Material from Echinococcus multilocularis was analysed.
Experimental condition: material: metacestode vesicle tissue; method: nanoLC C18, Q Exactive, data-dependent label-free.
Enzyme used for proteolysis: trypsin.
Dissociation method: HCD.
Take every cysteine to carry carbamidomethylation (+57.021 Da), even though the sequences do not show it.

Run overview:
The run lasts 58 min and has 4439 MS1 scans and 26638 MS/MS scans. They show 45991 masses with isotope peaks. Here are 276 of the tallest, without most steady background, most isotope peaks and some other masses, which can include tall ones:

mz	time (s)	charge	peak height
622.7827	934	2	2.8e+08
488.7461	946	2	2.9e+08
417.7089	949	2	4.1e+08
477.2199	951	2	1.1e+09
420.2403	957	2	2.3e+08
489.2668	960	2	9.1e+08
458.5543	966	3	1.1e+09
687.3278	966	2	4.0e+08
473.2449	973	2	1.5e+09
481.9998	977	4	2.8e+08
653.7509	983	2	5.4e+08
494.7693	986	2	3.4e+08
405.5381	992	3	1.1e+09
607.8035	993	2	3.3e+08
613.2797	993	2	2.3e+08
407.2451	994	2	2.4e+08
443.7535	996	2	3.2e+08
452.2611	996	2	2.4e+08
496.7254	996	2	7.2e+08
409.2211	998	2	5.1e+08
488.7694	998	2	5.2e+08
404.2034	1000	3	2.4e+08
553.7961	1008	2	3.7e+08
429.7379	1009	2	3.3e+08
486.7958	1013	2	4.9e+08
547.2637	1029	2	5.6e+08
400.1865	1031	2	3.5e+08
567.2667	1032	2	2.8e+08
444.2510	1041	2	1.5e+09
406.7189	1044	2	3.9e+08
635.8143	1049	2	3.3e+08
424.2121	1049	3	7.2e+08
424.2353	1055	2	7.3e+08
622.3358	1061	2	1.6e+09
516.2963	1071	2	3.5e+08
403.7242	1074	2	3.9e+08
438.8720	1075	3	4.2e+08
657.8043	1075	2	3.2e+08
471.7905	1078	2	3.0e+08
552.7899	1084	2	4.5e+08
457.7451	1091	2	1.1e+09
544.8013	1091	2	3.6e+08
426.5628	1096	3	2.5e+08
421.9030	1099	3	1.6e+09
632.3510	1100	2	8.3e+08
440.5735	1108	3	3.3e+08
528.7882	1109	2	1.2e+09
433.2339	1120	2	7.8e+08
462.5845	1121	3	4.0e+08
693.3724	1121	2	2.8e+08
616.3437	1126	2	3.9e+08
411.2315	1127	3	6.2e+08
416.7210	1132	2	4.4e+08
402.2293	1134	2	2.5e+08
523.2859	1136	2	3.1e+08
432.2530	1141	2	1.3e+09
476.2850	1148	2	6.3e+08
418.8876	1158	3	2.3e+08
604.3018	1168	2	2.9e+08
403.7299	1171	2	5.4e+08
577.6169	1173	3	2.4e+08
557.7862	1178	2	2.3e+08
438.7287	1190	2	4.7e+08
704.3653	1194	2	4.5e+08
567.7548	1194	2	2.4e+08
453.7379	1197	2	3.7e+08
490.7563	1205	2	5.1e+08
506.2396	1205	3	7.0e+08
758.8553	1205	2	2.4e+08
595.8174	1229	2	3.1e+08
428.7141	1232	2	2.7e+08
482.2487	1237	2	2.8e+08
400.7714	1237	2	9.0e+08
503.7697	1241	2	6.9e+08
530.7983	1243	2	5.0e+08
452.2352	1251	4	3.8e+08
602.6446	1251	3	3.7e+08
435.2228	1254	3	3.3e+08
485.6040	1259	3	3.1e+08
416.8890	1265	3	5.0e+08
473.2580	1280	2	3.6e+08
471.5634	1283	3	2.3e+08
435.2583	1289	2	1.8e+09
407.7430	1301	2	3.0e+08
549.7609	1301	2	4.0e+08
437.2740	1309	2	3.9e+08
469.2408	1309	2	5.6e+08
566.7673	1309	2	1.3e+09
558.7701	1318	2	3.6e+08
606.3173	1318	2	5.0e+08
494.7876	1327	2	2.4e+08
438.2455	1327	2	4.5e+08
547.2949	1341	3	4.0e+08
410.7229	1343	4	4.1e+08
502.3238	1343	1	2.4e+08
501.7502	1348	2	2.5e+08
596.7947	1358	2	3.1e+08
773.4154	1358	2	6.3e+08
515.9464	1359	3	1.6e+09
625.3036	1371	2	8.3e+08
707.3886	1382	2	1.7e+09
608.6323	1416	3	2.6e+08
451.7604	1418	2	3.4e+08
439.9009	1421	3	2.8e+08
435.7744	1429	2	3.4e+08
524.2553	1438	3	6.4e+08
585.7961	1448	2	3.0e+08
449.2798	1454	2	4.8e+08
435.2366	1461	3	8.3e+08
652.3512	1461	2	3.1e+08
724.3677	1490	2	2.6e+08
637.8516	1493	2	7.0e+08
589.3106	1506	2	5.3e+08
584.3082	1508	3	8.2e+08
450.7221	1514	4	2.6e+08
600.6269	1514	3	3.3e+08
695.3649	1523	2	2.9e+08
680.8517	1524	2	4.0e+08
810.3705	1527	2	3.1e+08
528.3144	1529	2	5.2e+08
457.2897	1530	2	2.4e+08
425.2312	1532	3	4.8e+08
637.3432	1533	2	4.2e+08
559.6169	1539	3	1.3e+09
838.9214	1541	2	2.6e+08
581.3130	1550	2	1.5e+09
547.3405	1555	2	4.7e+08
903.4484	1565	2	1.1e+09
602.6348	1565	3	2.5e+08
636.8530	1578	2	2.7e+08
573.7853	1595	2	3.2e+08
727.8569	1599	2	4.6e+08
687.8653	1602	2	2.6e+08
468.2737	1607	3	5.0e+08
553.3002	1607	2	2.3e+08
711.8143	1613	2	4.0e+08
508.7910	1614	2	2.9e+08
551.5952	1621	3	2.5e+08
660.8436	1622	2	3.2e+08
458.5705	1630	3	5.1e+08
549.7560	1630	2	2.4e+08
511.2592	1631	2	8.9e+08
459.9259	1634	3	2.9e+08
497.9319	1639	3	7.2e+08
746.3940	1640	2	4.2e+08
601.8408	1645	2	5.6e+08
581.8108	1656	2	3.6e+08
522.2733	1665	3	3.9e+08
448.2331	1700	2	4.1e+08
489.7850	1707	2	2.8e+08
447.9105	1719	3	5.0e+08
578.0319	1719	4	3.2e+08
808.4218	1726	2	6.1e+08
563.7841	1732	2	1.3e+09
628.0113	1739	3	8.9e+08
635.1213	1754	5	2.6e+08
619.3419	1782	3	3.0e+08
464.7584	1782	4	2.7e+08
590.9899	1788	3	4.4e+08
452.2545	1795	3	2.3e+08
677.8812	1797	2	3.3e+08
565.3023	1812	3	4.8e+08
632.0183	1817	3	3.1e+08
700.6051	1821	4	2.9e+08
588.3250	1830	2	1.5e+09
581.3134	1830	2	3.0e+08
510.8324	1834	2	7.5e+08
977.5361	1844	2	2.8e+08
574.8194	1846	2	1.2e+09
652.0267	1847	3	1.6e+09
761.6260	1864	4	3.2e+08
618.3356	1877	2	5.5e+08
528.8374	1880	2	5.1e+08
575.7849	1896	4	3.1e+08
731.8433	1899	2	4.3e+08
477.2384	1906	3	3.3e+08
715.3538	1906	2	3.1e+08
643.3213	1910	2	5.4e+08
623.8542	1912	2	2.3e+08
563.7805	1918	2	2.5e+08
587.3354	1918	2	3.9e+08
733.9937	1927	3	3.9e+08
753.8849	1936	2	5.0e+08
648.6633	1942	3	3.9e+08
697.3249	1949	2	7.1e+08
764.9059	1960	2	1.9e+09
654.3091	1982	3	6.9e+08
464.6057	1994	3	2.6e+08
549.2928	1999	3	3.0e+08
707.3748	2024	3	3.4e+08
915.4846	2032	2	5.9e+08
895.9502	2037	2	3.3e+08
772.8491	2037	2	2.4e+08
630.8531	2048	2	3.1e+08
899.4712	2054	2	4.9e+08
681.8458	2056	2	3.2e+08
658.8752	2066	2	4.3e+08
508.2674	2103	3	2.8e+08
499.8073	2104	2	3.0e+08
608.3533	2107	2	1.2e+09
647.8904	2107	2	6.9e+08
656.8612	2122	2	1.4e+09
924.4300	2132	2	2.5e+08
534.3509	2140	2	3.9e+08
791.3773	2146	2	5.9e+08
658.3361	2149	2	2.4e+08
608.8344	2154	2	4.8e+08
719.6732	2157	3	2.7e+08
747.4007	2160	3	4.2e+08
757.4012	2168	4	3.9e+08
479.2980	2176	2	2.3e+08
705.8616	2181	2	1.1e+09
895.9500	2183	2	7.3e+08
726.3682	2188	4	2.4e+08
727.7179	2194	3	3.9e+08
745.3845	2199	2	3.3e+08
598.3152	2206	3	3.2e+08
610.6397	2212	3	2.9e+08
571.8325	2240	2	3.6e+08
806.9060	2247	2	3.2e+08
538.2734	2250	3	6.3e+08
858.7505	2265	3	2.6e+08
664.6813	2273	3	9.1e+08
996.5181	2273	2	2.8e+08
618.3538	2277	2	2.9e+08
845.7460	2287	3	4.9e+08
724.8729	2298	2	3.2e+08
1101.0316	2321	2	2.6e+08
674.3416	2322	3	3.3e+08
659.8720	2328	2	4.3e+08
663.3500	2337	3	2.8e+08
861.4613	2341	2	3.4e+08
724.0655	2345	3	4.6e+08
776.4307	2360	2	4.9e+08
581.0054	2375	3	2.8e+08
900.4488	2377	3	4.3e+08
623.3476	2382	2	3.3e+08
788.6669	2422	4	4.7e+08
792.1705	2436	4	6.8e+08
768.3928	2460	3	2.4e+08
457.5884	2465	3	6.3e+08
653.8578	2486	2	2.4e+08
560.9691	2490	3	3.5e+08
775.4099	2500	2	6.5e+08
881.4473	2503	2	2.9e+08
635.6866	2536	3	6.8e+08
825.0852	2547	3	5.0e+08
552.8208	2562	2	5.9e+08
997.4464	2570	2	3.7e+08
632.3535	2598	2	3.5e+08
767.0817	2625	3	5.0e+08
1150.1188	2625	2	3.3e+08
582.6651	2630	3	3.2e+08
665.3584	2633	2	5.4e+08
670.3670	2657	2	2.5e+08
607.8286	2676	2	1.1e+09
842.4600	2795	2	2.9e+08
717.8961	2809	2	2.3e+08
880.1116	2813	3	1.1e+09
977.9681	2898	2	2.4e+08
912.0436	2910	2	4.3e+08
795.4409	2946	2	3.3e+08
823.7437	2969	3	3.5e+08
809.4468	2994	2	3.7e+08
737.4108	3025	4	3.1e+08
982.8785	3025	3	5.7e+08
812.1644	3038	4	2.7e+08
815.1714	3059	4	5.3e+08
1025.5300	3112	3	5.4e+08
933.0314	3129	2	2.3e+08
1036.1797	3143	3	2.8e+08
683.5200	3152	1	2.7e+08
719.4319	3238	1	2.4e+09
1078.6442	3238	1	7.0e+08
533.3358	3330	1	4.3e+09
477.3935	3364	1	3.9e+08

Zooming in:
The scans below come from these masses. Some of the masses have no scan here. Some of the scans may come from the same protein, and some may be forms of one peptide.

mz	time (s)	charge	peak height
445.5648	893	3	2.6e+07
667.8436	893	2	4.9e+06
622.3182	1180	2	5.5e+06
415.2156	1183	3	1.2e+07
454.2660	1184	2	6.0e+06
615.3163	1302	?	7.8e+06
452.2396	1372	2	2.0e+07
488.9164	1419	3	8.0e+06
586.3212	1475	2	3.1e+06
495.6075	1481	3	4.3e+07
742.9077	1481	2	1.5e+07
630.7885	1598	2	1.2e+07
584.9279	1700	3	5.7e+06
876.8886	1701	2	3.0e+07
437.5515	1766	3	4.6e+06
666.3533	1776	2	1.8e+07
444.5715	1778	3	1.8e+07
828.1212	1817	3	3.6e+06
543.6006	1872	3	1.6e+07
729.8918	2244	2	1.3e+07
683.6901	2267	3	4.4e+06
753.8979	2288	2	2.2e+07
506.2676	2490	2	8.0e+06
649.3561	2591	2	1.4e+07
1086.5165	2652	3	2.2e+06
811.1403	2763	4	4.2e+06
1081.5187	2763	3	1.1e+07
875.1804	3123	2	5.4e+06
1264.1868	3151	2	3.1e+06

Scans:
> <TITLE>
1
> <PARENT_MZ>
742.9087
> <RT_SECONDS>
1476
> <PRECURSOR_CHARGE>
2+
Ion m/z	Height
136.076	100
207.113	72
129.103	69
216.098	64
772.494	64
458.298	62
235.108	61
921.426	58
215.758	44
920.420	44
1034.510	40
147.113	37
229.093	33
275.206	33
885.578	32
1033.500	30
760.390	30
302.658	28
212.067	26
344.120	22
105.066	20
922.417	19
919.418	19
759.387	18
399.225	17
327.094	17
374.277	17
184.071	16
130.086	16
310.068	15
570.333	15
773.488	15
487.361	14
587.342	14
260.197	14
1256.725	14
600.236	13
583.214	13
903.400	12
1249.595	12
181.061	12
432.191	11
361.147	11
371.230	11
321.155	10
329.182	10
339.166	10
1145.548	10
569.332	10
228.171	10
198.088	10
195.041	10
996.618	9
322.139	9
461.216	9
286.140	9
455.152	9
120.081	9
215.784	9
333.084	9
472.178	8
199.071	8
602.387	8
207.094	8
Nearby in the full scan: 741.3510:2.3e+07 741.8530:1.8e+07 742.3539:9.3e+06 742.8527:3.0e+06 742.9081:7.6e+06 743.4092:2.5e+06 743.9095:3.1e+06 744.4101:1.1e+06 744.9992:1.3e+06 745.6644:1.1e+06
Ion assignments:
ion	m/z
y1 +K	147.113
y2 +K	275.206
y3 +V	374.277
y4 +I	487.361
y5 +D	602.387
y7 +GI	772.494
y8 +I	885.578
y11 +DQQ	1256.725
b2 +NN	229.093
b3 +D	344.120
b4 +Q	472.178
b5 +Q	600.236
y1-H2O	129.103
y1-NH3	130.086
y9-NH3	996.618
b2-NH3	212.067
b3-NH3	327.094
b4-NH3	455.152
b5-NH3	583.214
int GID	286.140
int IGID	399.225
Match: NNDQQIGIDIVKK
Certainty: near certain, 99%
Alternatives: none
Apparently also in the isolation window: YASQLCGDEPTLK [z=2] - b2 235.108, y2 260.197, b3 322.139, y4 458.298, y5 587.342, y7 759.387, y8 919.418

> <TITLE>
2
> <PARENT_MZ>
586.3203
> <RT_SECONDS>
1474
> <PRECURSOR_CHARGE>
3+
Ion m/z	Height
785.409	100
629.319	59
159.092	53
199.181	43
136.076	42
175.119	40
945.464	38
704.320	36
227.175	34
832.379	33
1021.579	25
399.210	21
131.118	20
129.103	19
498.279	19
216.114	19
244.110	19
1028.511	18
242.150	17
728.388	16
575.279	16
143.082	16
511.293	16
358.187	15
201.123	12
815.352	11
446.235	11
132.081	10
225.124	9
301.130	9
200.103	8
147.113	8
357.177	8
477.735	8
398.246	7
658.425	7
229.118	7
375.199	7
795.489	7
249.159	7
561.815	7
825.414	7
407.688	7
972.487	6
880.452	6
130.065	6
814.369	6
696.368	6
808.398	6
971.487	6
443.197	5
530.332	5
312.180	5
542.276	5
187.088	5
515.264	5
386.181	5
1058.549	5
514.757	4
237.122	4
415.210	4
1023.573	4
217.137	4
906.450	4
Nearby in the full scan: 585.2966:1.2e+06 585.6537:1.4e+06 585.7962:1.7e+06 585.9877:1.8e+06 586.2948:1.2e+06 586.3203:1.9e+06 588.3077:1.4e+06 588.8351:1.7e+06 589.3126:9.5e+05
Ion assignments:
ion	m/z
y1 +R	175.119
y4 +EIL	530.332
y5 +K	658.425
y6 +H	795.489
y6 2+	398.246
y8 +PE	1021.579
y8 2+	511.293
y9 2+ +T	561.815
b2 +LQ	242.150
b3 +D	357.177
b2-NH3	225.124
immonium Y	136.076
Match: LQDIYTPEHKEILR with an M+2 precursor
Certainty: near certain, 99%
Alternatives: none

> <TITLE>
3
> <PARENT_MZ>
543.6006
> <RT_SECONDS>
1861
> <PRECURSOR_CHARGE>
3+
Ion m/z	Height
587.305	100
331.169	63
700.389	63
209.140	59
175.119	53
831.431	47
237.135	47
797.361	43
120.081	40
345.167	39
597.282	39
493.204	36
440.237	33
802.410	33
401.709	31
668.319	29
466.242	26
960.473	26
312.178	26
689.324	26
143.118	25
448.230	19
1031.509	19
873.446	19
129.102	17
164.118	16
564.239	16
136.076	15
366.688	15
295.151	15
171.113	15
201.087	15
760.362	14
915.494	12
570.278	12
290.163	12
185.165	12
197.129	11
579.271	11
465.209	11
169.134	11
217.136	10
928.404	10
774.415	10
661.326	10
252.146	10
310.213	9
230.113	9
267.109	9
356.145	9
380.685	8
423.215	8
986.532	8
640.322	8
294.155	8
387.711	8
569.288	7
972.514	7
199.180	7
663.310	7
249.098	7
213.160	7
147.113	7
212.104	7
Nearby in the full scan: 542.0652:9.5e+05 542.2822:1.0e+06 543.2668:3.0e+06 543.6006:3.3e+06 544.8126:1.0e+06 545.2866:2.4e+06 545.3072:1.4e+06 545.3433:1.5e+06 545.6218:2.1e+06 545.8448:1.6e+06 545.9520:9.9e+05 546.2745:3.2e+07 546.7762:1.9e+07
Ion assignments:
ion	m/z
y1 +R	175.119
y2 +H	312.178
y3 +Q	440.237
y4 +F	587.305
y4 2+	294.155
y5 +L	700.389
y6 +M	831.431
y7 +E	960.473
y8 +A	1031.509
b2 +HV	237.135
b5 +AGT	466.242
b6 +M	597.282
b7 +A	668.319
b8 +E	797.361
b9 +M	928.404
y2-NH3	295.151
y4-NH3	570.278
b3-H2O	290.163
b5-H2O	448.230
b6-H2O	579.271
a2	209.140
a6	569.288
a7	640.322
int VA-CO	143.118
int VA	171.113
int AE	201.087
int AGT-H2O	212.104
int AGT	230.113
immonium F	120.081
Match: HVAGTMAEMLFQHR with an M+1 precursor
Certainty: near certain, 99%
Alternatives: none

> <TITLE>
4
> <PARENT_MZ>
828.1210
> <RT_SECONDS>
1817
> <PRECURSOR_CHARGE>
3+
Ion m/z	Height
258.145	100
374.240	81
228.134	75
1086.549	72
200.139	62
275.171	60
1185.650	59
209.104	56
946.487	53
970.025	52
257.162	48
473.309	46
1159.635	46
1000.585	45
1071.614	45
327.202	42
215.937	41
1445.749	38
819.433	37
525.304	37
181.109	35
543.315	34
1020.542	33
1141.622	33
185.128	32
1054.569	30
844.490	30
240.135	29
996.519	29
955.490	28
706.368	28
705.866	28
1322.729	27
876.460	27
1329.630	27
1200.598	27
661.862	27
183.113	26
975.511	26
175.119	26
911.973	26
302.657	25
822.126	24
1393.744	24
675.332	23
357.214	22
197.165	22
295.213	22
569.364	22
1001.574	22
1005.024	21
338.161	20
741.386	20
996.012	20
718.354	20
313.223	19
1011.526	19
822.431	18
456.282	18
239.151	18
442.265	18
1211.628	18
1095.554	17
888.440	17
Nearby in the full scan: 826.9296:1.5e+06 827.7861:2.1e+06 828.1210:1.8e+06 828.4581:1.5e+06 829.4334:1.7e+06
Ion assignments:
ion	m/z
y2 +QK	275.171
y3 +V	374.240
y4 +V	473.309
y8	844.490
y10 +GV	1000.585
y11 +A	1071.614
y12 +N	1185.650
y13 +H	1322.729
y13 2+	661.862
y14 +A	1393.744
y19 2+	970.025
y20 2+ +T	1020.542
y22 2+ +LE	1141.622
b2 +KA	200.139
b3 +L	313.223
b4 +E	442.265
b5 +T	543.315
b9	975.511
b11 +IA	1159.635
b13 2+ +HN	705.866
b14 2+ +A	741.386
b16 2+ +GV	819.433
b17 2+ +N	876.460
b18 2+ +A	911.973
b19 2+ +S	955.490
b20 2+ +V	1005.024
b21 2+ +V	1054.569
y2-H2O	257.162
y2-NH3	258.145
y3-NH3	357.214
y4-NH3	456.282
y20-H2O 2+	1011.526
b2-NH3	183.113
b3-H2O	295.213
b5-H2O	525.304
b19-H2O 2+	946.487
b20-H2O 2+	996.012
b20-NH3 2+	996.519
int AH-CO	181.109
int AL	185.128
int AH	209.104
int VQ	228.134
int VVQ	327.202
b13 2+ iso1	706.368
Match: KALETPAYTIAHNAGVNASVVVQK with an M+1 precursor
Certainty: near certain, 99%
Alternatives: none

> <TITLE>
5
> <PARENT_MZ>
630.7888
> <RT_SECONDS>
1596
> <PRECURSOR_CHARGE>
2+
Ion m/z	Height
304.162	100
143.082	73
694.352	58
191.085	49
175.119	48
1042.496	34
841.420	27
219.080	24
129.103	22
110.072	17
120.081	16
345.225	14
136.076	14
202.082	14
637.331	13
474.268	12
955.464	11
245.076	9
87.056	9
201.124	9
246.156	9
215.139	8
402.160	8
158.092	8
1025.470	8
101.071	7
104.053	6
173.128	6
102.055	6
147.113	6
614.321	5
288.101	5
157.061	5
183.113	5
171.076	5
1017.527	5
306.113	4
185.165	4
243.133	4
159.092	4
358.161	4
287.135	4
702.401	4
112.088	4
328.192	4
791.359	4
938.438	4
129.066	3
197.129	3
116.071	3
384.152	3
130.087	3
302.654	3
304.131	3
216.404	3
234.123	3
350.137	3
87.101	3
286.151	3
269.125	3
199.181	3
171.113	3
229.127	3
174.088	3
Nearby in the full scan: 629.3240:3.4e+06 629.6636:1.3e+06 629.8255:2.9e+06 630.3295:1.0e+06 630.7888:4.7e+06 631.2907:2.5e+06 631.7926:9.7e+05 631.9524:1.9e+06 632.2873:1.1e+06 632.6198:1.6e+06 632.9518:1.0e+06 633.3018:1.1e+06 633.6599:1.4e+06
Ion assignments:
ion	m/z
y1 +R	175.119
y2 +A	246.156
y3 +V	345.225
y4 +E	474.268
y5 +Y	637.331
y6 +G	694.352
y7 +F	841.420
y8 +N	955.464
y9 +S	1042.496
b2 +SM	219.080
b3 +S	306.113
y1-NH3	158.092
y2-NH3	229.127
y8-NH3	938.438
y9-NH3	1025.470
b3-H2O	288.101
a2	191.085
int VA	171.113
int SN-CO	174.088
int SN	202.082
int GYE	350.137
immonium N	87.056
immonium E	102.055
immonium M	104.053
immonium R-NH3	112.088
immonium F	120.081
immonium Y	136.076
Match: SMSNFGYEVAR
Certainty: near certain, 99%
Alternatives: none

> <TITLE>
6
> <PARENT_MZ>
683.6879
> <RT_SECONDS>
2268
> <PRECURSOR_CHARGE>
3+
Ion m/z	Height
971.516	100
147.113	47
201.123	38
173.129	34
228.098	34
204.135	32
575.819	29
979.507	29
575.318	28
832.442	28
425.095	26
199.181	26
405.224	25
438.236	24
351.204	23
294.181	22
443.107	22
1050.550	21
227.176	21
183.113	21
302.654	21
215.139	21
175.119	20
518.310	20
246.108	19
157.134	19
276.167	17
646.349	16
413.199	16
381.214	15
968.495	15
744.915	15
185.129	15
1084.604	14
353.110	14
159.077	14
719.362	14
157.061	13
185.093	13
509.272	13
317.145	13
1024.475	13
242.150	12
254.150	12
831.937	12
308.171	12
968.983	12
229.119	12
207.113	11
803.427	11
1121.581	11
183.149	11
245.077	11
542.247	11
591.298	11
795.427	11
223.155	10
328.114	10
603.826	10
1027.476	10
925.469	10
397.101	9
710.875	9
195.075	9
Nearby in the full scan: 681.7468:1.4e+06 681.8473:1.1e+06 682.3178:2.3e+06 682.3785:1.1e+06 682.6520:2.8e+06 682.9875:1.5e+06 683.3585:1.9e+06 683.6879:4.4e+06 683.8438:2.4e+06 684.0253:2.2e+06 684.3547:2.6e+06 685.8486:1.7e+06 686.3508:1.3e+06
Ion assignments: no ion series assigned
Match: no confident match
Some peaks fit a peptide that may have been co-isolated: SSAAAFLQDLESK [z=2] - y1 147.113, b3 246.108, b4 317.145, y5 591.298, y6 719.362, y7 832.442, y8 979.507, y9 1050.550, y10 1121.581

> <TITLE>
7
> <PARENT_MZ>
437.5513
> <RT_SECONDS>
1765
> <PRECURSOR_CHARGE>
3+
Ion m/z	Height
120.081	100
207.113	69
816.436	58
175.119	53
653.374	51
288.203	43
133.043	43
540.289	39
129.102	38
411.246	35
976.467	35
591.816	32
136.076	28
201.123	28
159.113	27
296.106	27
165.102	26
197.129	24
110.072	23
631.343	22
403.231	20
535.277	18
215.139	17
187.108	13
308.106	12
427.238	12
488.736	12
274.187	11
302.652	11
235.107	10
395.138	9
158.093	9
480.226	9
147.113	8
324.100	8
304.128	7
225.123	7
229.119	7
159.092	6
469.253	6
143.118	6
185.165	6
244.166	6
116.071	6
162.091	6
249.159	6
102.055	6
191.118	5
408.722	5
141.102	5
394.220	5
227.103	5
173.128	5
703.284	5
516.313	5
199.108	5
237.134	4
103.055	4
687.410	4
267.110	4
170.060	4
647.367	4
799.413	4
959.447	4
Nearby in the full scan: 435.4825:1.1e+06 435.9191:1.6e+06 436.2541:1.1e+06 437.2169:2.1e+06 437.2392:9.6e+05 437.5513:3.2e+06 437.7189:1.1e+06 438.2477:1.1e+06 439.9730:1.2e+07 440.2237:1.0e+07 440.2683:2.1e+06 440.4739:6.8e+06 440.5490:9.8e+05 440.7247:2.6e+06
Ion assignments:
ion	m/z
y1 +R	175.119
y2 +V	274.187
y3 +H	411.246
y4 +E	540.289
y5 +L	653.374
y6 +Y	816.436
y6 2+	408.722
y7 +C	976.467
y7 2+	488.736
b2 +VS	187.108
y1-NH3	158.093
y3-NH3	394.220
y6-NH3	799.413
y7-NH3	959.447
y7-NH3 2+	480.226
a2	159.113
int SF-CO	207.113
int SF	235.107
int HV	237.134
int EH	267.110
int CY-CO	296.106
int FC	308.106
int CY	324.100
int SFC	395.138
immonium E	102.055
immonium H	110.072
immonium F	120.081
immonium C(cam)	133.043
immonium Y	136.076
Match: VSFCYLEHVR with an M+1 precursor
Certainty: near certain, 99%
Alternatives: none

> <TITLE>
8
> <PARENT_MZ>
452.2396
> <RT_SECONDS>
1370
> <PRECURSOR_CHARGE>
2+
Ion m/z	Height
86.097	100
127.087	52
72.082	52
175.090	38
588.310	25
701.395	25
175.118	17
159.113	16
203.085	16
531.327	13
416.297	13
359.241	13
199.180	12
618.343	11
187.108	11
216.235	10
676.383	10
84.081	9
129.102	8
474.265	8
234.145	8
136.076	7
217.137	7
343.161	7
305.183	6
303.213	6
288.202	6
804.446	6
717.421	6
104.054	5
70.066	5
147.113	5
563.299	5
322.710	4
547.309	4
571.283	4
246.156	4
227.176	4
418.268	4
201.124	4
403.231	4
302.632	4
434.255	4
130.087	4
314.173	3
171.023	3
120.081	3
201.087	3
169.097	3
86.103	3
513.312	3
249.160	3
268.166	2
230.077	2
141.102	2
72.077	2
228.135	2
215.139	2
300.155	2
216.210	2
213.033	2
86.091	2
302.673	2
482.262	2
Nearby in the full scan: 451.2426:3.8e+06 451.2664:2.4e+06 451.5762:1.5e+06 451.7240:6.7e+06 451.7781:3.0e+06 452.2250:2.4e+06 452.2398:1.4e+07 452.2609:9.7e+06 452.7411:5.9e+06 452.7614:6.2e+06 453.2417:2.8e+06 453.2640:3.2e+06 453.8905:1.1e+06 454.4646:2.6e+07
Ion assignments:
ion	m/z
y1 +R	175.118
y2 +A	246.156
y3 +I	359.241
y4 +D	474.265
y5 +N	588.310
y6 +L	701.395
b2 +AM	203.085
y5-NH3	571.283
a2	175.090
int LN	228.135
int ND	230.077
int DIA	300.155
int LND	343.161
immonium L/I	86.097
immonium M	104.054
Match: AMLNDIAR
Certainty: near certain, 99%
Alternatives: none
Apparently also in the isolation window: VSVAELASK [z=2] - y1 147.113, b2 187.108, y2 234.145, y3 305.183, y4 418.268, y5 547.309, y6 618.343, y8 804.446

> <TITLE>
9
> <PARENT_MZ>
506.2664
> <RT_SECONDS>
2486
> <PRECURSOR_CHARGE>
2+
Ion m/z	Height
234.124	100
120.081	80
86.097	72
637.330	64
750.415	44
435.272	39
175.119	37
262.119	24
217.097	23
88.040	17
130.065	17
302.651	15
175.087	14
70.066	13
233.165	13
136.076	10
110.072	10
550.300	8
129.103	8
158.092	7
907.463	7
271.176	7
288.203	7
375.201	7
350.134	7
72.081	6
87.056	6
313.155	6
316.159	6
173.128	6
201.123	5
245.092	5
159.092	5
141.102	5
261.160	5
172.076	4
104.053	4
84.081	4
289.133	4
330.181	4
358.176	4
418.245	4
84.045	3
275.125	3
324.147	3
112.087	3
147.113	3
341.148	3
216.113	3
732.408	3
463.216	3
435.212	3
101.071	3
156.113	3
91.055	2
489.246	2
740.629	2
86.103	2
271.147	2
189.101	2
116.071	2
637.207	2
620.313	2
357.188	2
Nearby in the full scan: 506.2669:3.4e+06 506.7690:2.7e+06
Ion assignments:
ion	m/z
y1 +R	175.119
y2 +L	288.203
y3 +F	435.272
y4 +D	550.300
y5 +S	637.330
y6 +I	750.415
b2 +NF	262.119
b3 +I	375.201
y1-NH3	158.092
y2-NH3	271.176
y3-NH3	418.245
y6-H2O	732.408
b2-NH3	245.092
b3-H2O	357.188
b3-NH3	358.176
a1	87.056
a2	234.124
int IS-CO	173.128
int IS	201.123
int FI-CO	233.165
int FI	261.160
int SDF	350.134
int FISD	463.216
immonium L/I	86.097
immonium D	88.040
immonium R-NH3	112.087
immonium F	120.081
Match: NFISDFLR
Certainty: near certain, 99%
Alternatives: none

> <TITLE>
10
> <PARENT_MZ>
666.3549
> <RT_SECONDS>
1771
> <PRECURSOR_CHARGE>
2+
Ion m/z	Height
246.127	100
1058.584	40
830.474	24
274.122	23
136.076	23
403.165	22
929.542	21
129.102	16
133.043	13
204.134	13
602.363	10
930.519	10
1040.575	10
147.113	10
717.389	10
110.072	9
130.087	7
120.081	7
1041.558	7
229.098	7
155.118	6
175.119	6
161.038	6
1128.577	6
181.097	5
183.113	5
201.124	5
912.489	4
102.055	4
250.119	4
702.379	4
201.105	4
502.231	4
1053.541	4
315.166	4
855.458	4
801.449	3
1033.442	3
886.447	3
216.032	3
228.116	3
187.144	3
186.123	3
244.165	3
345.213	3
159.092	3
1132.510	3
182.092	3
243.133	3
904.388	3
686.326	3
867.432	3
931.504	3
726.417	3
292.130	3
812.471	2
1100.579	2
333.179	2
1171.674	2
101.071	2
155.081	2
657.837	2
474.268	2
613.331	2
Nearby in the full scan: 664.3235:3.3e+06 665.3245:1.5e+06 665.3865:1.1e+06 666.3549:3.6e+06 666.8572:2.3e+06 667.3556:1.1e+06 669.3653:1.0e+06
Ion assignments:
ion	m/z
y1 +K	147.113
y2 +G	204.134
y3 +E	333.179
y5 +RI	602.363
y6 +D	717.389
y7 +L	830.474
y8 +V	929.542
y9 +E	1058.584
y10 +I	1171.674
b2 +CI	274.122
b3 +E	403.165
b4 +V	502.231
b7 +LDR	886.447
b9 +IE	1128.577
y1-H2O	129.102
y1-NH3	130.087
y2-H2O	186.123
y3-H2O	315.166
y9-H2O	1040.575
y9-NH3	1041.558
a1	133.043
a2	246.127
a9	1100.579
precursor-NH3 2+	657.837
int IE	243.133
immonium E	102.055
Match: CIEVLDRIEGK
Certainty: near certain, 99%
Alternatives: none

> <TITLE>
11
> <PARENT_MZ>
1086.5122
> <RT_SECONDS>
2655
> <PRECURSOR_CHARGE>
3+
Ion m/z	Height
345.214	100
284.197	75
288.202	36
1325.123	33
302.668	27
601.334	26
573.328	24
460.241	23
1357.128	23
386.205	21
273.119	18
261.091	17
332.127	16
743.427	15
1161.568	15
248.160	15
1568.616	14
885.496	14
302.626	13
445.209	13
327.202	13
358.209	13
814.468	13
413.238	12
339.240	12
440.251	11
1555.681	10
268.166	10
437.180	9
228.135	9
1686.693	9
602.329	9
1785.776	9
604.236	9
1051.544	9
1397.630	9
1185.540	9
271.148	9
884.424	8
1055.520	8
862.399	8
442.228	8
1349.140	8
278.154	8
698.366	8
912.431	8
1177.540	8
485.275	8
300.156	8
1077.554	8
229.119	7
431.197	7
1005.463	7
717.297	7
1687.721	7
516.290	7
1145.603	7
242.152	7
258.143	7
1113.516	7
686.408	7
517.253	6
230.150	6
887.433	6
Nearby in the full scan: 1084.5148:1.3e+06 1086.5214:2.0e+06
Ion assignments:
ion	m/z
y2 +TK	248.160
y3 +P	345.214
y4 +D	460.241
y5 +I	573.328
y6 +I	686.408
y7 +G	743.427
y8 +A	814.468
y9 +A	885.496
y19 2+	1055.520
y25 2+	1357.128
b3 +VLA	284.197
y2-H2O	230.150
y3-H2O	327.202
y4-H2O	442.228
int AGI	242.152
int AME	332.127
int LAME	445.209
int PNGGYD	604.236
Match: VLAMEPNGGYDAMNDRYVDM[Oxidation]IAAGIIDPTK with an M+1 precursor
Certainty: long shot, 35%
Alternatives: VLAMEPN[Deamidated]GGYDAMNDRYVDM[Oxidation]IAAGIIDPTK (long shot, 30%); VLAMEPNGGYDAM[Oxidation]NDRYVDMIAAGIIDPTK with an M+1 precursor (long shot, 25%)

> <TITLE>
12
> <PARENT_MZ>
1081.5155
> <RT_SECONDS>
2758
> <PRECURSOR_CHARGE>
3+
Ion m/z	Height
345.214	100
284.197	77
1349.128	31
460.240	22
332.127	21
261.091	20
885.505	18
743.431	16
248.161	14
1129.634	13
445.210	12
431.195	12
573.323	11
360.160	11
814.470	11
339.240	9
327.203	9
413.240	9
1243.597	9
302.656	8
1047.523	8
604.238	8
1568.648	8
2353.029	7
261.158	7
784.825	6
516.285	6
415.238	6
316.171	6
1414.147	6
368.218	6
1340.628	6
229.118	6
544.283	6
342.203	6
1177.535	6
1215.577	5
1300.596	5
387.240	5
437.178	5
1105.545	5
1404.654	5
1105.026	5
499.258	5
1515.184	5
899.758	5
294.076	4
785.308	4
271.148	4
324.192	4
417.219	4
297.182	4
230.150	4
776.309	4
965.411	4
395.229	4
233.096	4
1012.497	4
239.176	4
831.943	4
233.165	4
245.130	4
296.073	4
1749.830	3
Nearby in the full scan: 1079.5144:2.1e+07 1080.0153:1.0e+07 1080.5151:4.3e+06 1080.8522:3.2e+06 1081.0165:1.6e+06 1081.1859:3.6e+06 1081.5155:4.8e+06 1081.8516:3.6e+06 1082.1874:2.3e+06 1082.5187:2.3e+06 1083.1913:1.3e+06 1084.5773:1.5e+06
Ion assignments:
ion	m/z
y2 +TK	248.161
y3 +P	345.214
y4 +D	460.240
y5 +I	573.323
y7 +GI	743.431
y8 +A	814.470
y9 +A	885.505
y11 +MI	1129.634
y15 2+	831.943
y19 2+	1047.523
y20 2+ +D	1105.026
y23 2+ +GGY	1243.597
y26 2+ +EPN[Deamidated]	1414.147
y28 2+ +AM	1515.184
b3 +VLA	284.197
b4 +M	415.238
b5 +E	544.283
y2-H2O	230.150
y3-H2O	327.203
y25-H2O 2+	1340.628
a4	387.240
a5	516.285
int ID	229.118
int ME-CO	233.096
int MI	245.130
int ME	261.091
int LAM	316.171
int AME	332.127
int IID	342.203
int DMI	360.160
int DMIA	431.195
int LAME	445.210
Match: VLAMEPN[Deamidated]GGYDAMNDRYVDMIAAGIIDPTK with an M+1 precursor
Certainty: likely, 75%
Alternatives: VLAMEPNGGYDAMNDRYVDMIAAGIIDPTK with an M+2 precursor (long shot, 10%)
The extra dalton could be deamidation or an isotope peak.

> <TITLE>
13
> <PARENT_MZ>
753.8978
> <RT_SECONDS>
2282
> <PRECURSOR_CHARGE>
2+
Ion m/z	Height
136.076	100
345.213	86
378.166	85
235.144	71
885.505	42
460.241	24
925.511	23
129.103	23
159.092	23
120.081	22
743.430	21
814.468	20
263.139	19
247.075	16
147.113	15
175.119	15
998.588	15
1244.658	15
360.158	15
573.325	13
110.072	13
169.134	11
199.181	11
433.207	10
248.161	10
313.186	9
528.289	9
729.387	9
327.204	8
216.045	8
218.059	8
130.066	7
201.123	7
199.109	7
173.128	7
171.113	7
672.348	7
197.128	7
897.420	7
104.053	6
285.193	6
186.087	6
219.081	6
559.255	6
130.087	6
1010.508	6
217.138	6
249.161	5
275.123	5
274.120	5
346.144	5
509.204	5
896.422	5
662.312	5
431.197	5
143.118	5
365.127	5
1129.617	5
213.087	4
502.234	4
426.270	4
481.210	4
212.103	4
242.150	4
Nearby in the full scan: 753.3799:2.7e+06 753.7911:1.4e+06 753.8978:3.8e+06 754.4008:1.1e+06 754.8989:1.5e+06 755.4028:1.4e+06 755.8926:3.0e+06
Ion assignments:
ion	m/z
y1 +K	147.113
y2 +T	248.161
y3 +P	345.213
y4 +D	460.241
y5 +I	573.325
y7 +GI	743.430
y8 +A	814.468
y9 +A	885.505
y10 +I	998.588
y12 +DM	1244.658
b2 +YV	263.139
b3 +D	378.166
b4 +M	509.204
y1-H2O	129.103
y1-NH3	130.087
y3-H2O	327.204
b3-H2O	360.158
a2	235.144
a4	481.210
int GI-CO	143.118
int GI	171.113
int PT	199.109
int DP	213.087
int DM-CO	219.081
int AGI	242.150
int DM	247.075
int IAAG	313.186
int VDM	346.144
int DMIA	431.197
immonium M	104.053
immonium Y	136.076
Match: YVDMIAAGIIDPTK
Certainty: near certain, 99%
Alternatives: none

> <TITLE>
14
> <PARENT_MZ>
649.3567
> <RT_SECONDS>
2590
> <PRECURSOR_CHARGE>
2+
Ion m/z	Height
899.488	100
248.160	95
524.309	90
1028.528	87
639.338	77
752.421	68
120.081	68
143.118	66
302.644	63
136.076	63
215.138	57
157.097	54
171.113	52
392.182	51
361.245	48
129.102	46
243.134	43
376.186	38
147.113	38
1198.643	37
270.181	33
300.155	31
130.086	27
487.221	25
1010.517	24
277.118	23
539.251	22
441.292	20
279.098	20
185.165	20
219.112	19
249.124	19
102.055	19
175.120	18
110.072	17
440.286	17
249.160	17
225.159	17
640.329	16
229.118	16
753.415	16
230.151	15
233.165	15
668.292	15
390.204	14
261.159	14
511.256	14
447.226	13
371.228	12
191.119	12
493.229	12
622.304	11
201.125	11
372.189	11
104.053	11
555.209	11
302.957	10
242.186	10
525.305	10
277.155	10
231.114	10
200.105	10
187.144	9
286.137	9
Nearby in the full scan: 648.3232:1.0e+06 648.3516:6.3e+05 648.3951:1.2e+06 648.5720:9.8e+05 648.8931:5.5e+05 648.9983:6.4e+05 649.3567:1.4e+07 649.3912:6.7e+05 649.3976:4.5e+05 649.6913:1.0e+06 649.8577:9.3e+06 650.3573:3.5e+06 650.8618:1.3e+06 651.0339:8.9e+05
Ion assignments:
ion	m/z
y1 +K	147.113
y2 +T	248.160
y3 +L	361.245
y4 +Y	524.309
y5 +D	639.338
y6 +I	752.421
y7 +F	899.488
y8 +E	1028.528
y10 +GI	1198.643
b2 +VG	157.097
b3 +I	270.181
y1-NH3	130.086
y2-H2O	230.151
y5-NH3	622.304
y8-H2O	1010.517
a2	129.102
a3	242.186
int GI-CO	143.118
int GI	171.113
int LT-CO	187.144
int ID-CO	201.125
int LT	215.138
int ID	229.118
int FI-CO	233.165
int IE	243.134
int EF-CO	249.124
int YL-CO	249.160
int FI	261.159
int EF	277.118
int YL	277.155
int DY	279.098
int GIE	300.155
int IEF-H2O	372.189
int FID	376.186
int IEF	390.204
int IDY	392.182
int GIEF	447.226
int DYLT	493.229
int FIDY	539.251
immonium E	102.055
immonium F	120.081
immonium Y	136.076
Match: VGIEFIDYLTK
Certainty: near certain, 99%
Alternatives: none

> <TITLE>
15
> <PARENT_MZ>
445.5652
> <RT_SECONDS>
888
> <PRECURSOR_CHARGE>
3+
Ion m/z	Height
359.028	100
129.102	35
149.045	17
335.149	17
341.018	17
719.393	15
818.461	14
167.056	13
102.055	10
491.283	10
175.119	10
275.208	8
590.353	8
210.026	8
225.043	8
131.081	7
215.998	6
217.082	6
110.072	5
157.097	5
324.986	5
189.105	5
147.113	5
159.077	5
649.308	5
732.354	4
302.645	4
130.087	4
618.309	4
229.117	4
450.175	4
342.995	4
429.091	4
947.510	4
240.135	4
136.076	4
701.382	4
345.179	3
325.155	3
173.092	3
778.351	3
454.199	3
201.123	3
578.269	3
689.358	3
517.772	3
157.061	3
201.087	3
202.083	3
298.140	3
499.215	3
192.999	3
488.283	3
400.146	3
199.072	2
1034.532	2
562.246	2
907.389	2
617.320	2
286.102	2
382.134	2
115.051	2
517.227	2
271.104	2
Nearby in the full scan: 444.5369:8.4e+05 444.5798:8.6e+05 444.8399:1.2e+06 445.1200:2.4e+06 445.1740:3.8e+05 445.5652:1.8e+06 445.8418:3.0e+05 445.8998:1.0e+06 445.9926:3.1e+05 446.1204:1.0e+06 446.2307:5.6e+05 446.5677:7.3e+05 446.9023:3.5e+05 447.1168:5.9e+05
Ion assignments:
ion	m/z
y1 +K	147.113
y2 +K	275.208
y4 +SE	491.283
y5 +V	590.353
y6 +E	719.393
y7 +V	818.461
y8 +E	947.510
y9 +S	1034.532
y9 2+	517.772
y12 2+ +GGS	618.309
b2 +VG	157.097
b6	517.227
y1-NH3	130.087
y6-H2O	701.382
b6-H2O	499.215
a2	129.102
int GGS	202.083
int SEK	345.179
immonium E	102.055
Match: VGGSSEVEVSEKK
Certainty: near certain, 99%
Alternatives: none

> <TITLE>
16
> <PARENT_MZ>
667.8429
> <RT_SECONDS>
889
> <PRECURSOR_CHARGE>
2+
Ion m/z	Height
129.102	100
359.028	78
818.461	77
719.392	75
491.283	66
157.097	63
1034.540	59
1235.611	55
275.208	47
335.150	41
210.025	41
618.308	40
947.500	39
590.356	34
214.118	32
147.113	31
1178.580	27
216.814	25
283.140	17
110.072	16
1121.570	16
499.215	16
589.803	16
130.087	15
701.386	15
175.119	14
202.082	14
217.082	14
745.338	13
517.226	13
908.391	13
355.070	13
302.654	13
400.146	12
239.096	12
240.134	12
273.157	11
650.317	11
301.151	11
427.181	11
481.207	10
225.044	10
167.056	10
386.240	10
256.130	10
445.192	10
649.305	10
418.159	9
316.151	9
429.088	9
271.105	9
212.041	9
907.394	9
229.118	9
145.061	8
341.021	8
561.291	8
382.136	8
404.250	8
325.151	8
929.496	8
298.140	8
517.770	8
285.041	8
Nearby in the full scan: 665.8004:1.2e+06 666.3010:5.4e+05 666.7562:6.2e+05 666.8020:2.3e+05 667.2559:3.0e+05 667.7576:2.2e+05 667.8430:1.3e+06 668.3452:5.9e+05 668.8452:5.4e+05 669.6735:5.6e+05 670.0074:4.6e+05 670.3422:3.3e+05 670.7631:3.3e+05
The same neutral mass as scan 15, in a different charge state and at about the same time. Recurring here: scan 15's y4, y5, y6, y7, y8, y9, y9 2+ and y12 2+.
Ion assignments:
ion	m/z
y1 +K	147.113
y2 +K	275.208
y3 +E	404.250
y4 +S	491.283
y5 +V	590.356
y6 +E	719.392
y7 +V	818.461
y8 +E	947.500
y9 +S	1034.540
y9 2+	517.770
y10 +S	1121.570
y10 2+	561.291
y11 +G	1178.580
y11 2+	589.803
y12 +G	1235.611
y12 2+	618.308
b2 +VG	157.097
b3 +G	214.118
b4 +S	301.151
b6 +SE	517.226
b8 +VE	745.338
y1-NH3	130.087
y3-H2O	386.240
y6-H2O	701.386
y8-H2O	929.496
b4-H2O	283.140
b6-H2O	499.215
a2	129.102
a4	273.157
int GS	145.061
int GGS	202.082
int SE	217.082
int EV	229.118
int SEV-H2O	298.140
int SEV	316.151
int SEVE	445.192
Match: VGGSSEVEVSEKK
Certainty: near certain, 99%
Alternatives: none

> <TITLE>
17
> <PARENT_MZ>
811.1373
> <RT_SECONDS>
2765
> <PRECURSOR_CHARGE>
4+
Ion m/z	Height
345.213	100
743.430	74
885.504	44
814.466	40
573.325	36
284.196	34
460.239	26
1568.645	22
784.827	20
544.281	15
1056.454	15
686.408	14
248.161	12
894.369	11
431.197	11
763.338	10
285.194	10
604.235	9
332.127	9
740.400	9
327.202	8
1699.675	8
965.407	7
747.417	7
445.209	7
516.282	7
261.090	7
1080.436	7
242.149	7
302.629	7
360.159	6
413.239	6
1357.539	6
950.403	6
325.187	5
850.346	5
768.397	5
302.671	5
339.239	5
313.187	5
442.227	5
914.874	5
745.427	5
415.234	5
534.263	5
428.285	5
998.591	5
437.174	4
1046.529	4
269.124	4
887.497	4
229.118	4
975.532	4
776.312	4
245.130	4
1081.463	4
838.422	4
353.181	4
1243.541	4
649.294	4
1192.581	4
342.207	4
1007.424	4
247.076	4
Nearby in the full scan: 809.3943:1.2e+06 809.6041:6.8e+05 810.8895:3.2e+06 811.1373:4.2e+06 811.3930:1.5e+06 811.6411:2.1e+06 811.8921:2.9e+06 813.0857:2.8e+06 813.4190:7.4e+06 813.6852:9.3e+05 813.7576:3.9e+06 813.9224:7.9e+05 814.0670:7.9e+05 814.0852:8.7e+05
Against scan 13, the neutral mass is about 1734.74 Da heavier. Recurring here: that scan's y2, y3, y4, y5, y7, y8, y9 and y10.
Ion assignments:
ion	m/z
y2 +TK	248.161
y3 +P	345.213
y4 +D	460.239
y5 +I	573.325
y6 +I	686.408
y7 +G	743.430
y8 +A	814.466
y9 +A	885.504
y10 +I	998.591
b3 +VLA	284.196
b4 +M	415.234
b5 +E	544.281
y3-H2O	327.202
y4-H2O	442.227
a5	516.282
int ID	229.118
int AGI	242.149
int MI	245.130
int DM	247.076
int ME	261.090
int IAAG	313.187
int AME	332.127
int DMI	360.159
int DMIA	431.197
int LAME	445.209
int DRYV	534.263
Match: VLAMEPN[Deamidated]GGYDAMNDRYVDMIAAGIIDPTK
Certainty: toss-up, 55%
Alternatives: VLAMEPNGGYDAMNDRYVDMIAAGIIDPTK with an M+1 precursor (long shot, 25%); VLAMEPNGGYDAMN[Deamidated]DRYVDMIAAGIIDPTK (long shot, 5%)
The extra dalton could be deamidation or an isotope peak.

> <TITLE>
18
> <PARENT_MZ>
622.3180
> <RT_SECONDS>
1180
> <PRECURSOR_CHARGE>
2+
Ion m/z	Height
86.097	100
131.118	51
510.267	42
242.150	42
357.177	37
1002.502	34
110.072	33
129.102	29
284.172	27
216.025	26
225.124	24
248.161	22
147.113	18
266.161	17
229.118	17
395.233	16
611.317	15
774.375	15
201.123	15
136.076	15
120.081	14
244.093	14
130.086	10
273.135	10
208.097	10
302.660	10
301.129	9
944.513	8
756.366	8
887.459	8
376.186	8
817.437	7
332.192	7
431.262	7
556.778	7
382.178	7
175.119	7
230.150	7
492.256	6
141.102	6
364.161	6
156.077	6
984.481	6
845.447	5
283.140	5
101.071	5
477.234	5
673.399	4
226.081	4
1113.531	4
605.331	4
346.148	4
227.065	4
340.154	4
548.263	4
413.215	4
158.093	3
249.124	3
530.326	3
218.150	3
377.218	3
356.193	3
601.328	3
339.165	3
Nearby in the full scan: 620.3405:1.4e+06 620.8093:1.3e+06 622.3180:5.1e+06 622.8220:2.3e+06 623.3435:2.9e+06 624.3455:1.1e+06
Ion assignments:
ion	m/z
y1 +K	147.113
y2 +H	284.172
y3 +E	413.215
y4 +P	510.267
y5 +T	611.317
y6 +Y	774.375
y7 +I	887.459
b2 +LQ	242.150
b3 +D	357.177
y1-H2O	129.102
y1-NH3	130.086
y2-H2O	266.161
y4-H2O	492.256
y6-H2O	756.366
y8-H2O	984.481
y9-NH3	1113.531
y9-H2O 2+	556.778
b2-NH3	225.124
b3-H2O	339.165
b3-NH3	340.154
int DI-CO	201.123
int DI	229.118
int QD	244.093
int PEH-H2O	346.148
int PEH	364.161
immonium L/I	86.097
immonium Q	101.071
immonium H	110.072
immonium Y	136.076
Match: LQDIYTPEHK
Certainty: near certain, 99%
Alternatives: none
Apparently also in the isolation window: IQNAGTEVVNAK [z=2] - y2 218.150, y3 332.192, b3 356.193, y4 431.262, y5 530.326, y8 817.437

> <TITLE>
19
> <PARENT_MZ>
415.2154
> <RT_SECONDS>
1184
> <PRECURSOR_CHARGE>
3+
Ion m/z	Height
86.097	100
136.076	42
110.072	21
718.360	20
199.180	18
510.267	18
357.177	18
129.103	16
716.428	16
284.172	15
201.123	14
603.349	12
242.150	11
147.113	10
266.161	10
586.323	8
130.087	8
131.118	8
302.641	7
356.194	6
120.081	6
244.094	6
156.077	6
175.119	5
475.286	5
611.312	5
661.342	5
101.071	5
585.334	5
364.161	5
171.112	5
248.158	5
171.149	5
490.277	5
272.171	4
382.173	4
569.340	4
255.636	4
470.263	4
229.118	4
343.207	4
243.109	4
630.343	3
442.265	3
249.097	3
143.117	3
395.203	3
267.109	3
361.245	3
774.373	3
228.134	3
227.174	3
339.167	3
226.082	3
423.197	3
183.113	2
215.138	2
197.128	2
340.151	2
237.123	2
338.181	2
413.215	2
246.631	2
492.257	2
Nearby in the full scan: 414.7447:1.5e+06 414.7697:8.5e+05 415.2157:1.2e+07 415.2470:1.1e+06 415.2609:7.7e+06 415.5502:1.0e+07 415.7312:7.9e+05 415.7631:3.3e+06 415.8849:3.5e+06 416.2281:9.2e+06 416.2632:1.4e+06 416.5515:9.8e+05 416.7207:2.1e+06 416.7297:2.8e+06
Same neutral mass as scan 18, in a different charge state and at about the same time. Recurring here: scan 18's b2, b3, y1, y2, y3, y4, y5 and y6.
Ion assignments:
ion	m/z
y1 +K	147.113
y2 +H	284.172
y3 +E	413.215
y4 +P	510.267
y4 2+	255.636
y5 +T	611.312
y6 +Y	774.373
b2 +LQ	242.150
b3 +D	357.177
b4 +I	470.263
y1-H2O	129.103
y1-NH3	130.087
y2-H2O	266.161
y3-H2O	395.203
y4-H2O	492.257
y4-H2O 2+	246.631
b3-H2O	339.167
b3-NH3	340.151
a4	442.265
int DI-CO	201.123
int DI	229.118
int QD	244.094
int EH-H2O	249.097
int EH	267.109
int PEH	364.161
immonium L/I	86.097
immonium Q	101.071
immonium H	110.072
immonium Y	136.076
Match: LQDIYTPEHK
Certainty: near certain, 99%
Alternatives: none

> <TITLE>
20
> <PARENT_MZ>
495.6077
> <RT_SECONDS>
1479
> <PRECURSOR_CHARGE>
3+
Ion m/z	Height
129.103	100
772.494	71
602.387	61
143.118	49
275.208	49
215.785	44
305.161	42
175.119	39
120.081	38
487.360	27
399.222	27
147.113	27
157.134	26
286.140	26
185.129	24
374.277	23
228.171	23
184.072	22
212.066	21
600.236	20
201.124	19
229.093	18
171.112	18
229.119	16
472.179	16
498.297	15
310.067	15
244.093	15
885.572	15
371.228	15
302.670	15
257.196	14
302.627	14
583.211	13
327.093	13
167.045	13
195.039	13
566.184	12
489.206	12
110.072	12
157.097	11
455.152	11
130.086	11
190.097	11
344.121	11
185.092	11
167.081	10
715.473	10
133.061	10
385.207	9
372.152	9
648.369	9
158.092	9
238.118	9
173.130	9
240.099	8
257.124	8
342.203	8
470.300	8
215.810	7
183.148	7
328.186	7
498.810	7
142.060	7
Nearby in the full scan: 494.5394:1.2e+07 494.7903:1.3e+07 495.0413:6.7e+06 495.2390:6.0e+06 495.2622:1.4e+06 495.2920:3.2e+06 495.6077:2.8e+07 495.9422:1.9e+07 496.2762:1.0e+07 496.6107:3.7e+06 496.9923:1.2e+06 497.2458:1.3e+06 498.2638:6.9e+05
Same neutral mass as scan 1, in a different charge state and at about the same time. Recurring here: that scan's b5, y1, y2, y3, y4, y5, y7 and y8.
Ion assignments:
ion	m/z
y1 +K	147.113
y2 +K	275.208
y3 +V	374.277
y4 +I	487.360
y5 +D	602.387
y6 +I	715.473
y7 +G	772.494
y8 +I	885.572
b2 +NN	229.093
b3 +D	344.121
b4 +Q	472.179
b5 +Q	600.236
y1-H2O	129.103
y1-NH3	130.086
y2-H2O	257.196
y9-NH3 2+	498.810
b2-NH3	212.066
b3-NH3	327.093
b4-NH3	455.152
b5-NH3	583.211
int GID	286.140
int DIV	328.186
int IDI	342.203
int DQQ	372.152
int IGID	399.222
Match: NNDQQIGIDIVKK
Certainty: near certain, 99%
Alternatives: none

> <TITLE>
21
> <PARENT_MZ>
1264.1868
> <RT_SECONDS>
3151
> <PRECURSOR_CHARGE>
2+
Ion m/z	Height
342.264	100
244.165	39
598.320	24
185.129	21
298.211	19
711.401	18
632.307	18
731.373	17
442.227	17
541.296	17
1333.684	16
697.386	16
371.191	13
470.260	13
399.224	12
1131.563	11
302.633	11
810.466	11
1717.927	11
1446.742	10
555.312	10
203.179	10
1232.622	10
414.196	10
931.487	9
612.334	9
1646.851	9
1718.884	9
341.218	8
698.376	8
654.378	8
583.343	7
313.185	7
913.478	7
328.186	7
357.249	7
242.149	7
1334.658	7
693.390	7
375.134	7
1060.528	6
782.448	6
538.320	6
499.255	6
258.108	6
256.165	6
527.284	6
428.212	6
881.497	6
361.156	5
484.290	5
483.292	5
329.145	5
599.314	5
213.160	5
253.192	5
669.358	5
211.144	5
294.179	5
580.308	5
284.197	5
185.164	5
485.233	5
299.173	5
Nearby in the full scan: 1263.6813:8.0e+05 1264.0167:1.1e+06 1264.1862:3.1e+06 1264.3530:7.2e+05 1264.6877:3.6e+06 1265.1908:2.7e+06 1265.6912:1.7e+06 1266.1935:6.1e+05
Ion assignments:
ion	m/z
y2 +PK	244.165
y3 +I	357.249
y5 +CD	632.307
y6 +V	731.373
y8 +TV	931.487
y9 +E	1060.528
y10 +A	1131.563
y11 +T	1232.622
y12 +T	1333.684
y13 +L	1446.742
y15 +SL	1646.851
b2 +IA	185.129
b3 +L	298.211
b6 +VDA	583.343
b7 +A	654.378
b8 +G	711.401
b9 +V	810.466
b10 +A	881.497
y8-H2O	913.478
b8-H2O	693.390
int DAA	258.108
int ALV	284.197
int LVD	328.186
int VCD	375.134
int ALVD	399.224
Match: IALVDAAGVASLLTTAETVVCDIPK
Certainty: near certain, 99%
Alternatives: none

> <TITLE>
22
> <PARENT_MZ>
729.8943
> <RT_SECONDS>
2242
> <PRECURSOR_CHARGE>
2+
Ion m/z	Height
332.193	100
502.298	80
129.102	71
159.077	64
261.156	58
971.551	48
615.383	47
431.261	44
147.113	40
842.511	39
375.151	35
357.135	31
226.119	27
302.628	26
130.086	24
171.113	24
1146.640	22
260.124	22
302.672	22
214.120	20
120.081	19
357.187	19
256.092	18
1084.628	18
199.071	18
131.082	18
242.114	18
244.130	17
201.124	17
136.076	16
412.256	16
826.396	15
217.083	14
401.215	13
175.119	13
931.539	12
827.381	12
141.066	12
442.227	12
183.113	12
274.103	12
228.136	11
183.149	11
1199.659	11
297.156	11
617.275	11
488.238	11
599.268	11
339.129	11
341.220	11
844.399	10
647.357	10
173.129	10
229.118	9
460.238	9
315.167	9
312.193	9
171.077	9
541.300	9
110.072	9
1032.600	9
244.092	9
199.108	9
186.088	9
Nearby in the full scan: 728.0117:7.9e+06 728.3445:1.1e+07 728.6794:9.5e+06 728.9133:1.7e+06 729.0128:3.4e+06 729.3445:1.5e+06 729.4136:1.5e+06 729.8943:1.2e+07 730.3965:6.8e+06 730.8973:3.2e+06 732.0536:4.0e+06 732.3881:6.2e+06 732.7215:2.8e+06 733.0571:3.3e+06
Ion assignments:
ion	m/z
y1 +K	147.113
y2 +N	261.156
y3 +A	332.193
y4 +V	431.261
y5 +A	502.298
y6 +I	615.383
y8 +NL	842.511
y9 +E	971.551
y10 +L	1084.628
y11 +D	1199.659
b2 +TG	159.077
b3 +T	260.124
b4 +D	375.151
b5 +L	488.238
b6 +E	617.275
b8 +NL	844.399
y1-H2O	129.102
y1-NH3	130.086
y2-NH3	244.130
y3-NH3	315.167
b2-H2O	141.066
b3-H2O	242.114
b6-H2O	599.268
b8-H2O	826.396
b8-NH3	827.381
a2	131.082
a5	460.238
int AV	171.113
int AN	186.088
int TD-H2O	199.071
int DL-CO	201.124
int TD	217.083
int NL	228.136
int DL	229.118
int EN	244.092
int GTD-H2O	256.092
int GTD	274.103
int NLI	341.220
int NLIA	412.256
Match: TGTDLENLIAVANK
Certainty: near certain, 99%
Alternatives: none

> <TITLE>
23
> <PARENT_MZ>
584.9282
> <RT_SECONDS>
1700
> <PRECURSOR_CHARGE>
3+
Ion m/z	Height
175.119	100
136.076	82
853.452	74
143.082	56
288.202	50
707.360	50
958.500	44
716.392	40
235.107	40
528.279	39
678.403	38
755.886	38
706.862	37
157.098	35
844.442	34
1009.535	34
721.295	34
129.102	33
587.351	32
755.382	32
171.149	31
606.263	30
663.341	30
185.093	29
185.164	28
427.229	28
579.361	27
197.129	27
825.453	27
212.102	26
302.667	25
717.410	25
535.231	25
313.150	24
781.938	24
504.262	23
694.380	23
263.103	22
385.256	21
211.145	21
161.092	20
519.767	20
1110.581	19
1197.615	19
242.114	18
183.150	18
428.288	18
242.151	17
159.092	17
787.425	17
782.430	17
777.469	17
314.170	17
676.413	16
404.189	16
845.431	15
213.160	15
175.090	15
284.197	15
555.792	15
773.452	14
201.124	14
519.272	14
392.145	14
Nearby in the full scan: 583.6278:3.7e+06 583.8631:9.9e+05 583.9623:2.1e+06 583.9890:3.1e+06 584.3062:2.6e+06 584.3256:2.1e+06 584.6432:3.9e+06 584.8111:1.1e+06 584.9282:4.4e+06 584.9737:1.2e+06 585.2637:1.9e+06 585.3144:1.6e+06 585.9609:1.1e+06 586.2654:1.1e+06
Ion assignments:
ion	m/z
y1 +R	175.119
y3 +ND	404.189
y4 +M	535.231
y5 +A	606.263
y6 +D	721.295
b2 +VL	213.160
b3 +A	284.197
b7	755.382
a2	185.164
immonium Y	136.076
Match: VLAMEPNGGYDAMNDR
Certainty: near certain, 99%
Alternatives: none
Apparently also in the isolation window: AAVPSGASTGVHEAVELR [z=3] - b2 143.082, b3 242.151, y2 288.202, y5 587.351, y6 716.392, y7 853.452

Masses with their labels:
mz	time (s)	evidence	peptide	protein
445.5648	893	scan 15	VGGSSEVEVSEKK	Heat shock protein 60 (A0A068XUP7)
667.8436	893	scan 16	VGGSSEVEVSEKK	Heat shock protein 60 (A0A068XUP7)
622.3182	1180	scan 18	LQDIYTPEHK	inx
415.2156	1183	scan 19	LQDIYTPEHK	inx
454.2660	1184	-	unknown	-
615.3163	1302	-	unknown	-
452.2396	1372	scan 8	AMLNDIAR	inx
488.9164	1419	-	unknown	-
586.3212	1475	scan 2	LQDIYTPEHKEILR with an M+2 precursor	inx
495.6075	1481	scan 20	NNDQQIGIDIVKK	Heat shock protein 60 (A0A068XUP7)
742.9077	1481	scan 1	NNDQQIGIDIVKK	Heat shock protein 60 (A0A068XUP7)
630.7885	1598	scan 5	SMSNFGYEVAR	inx
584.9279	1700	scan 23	VLAMEPNGGYDAMNDR	Heat shock protein 60 (A0A068XUP7)
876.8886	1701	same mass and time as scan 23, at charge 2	VLAMEPNGGYDAMNDR	Heat shock protein 60 (A0A068XUP7)
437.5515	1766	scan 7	VSFCYLEHVR with an M+1 precursor	inx
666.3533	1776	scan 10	CIEVLDRIEGK	Heat shock protein 60 (A0A068XUP7)
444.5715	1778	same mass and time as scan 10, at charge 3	CIEVLDRIEGK	Heat shock protein 60 (A0A068XUP7)
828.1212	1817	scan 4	KALETPAYTIAHNAGVNASVVVQK with an M+1 precursor	Heat shock protein 60 (A0A068XUP7)
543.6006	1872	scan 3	HVAGTMAEMLFQHR with an M+1 precursor	inx
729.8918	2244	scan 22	TGTDLENLIAVANK	inx
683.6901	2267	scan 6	unknown	-
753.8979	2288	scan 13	YVDMIAAGIIDPTK	Heat shock protein 60 (A0A068XUP7)
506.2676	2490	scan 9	NFISDFLR	inx
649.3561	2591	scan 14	VGIEFIDYLTK	inx
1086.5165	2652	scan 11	VLAMEPNGGYDAMNDRYVDM[Oxidation]IAAGIIDPTK with an M+1 precursor (modification uncertain)	Heat shock protein 60 (A0A068XUP7)
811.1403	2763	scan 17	VLAMEPN[Deamidated]GGYDAMNDRYVDMIAAGIIDPTK (uncertain)	Heat shock protein 60 (A0A068XUP7)
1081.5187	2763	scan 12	VLAMEPN[Deamidated]GGYDAMNDRYVDMIAAGIIDPTK with an M+1 precursor (uncertain)	Heat shock protein 60 (A0A068XUP7)
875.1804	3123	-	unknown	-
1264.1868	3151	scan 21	IALVDAAGVASLLTTAETVVCDIPK	Heat shock protein 60 (A0A068XUP7)

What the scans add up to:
- Scans 1, 4, 10, 11, 12, 13, 15, 16, 17, 20, 21 and 23: 8 peptides of Heat shock protein 60 (EmuJ_001190900, A0A068XUP7). These scans cover residues 402-414, 443-519 and 523-547 of its 568 residues.
- Scans 2, 3, 5, 7, 8, 9, 14, 18, 19 and 22: 9 peptides of Innexin (inx, A0A068Y4N3). These scans cover residues 2-12, 137-150, 165-178, 240-250, 267-276, 341-362 and 400-407 of its 482 residues.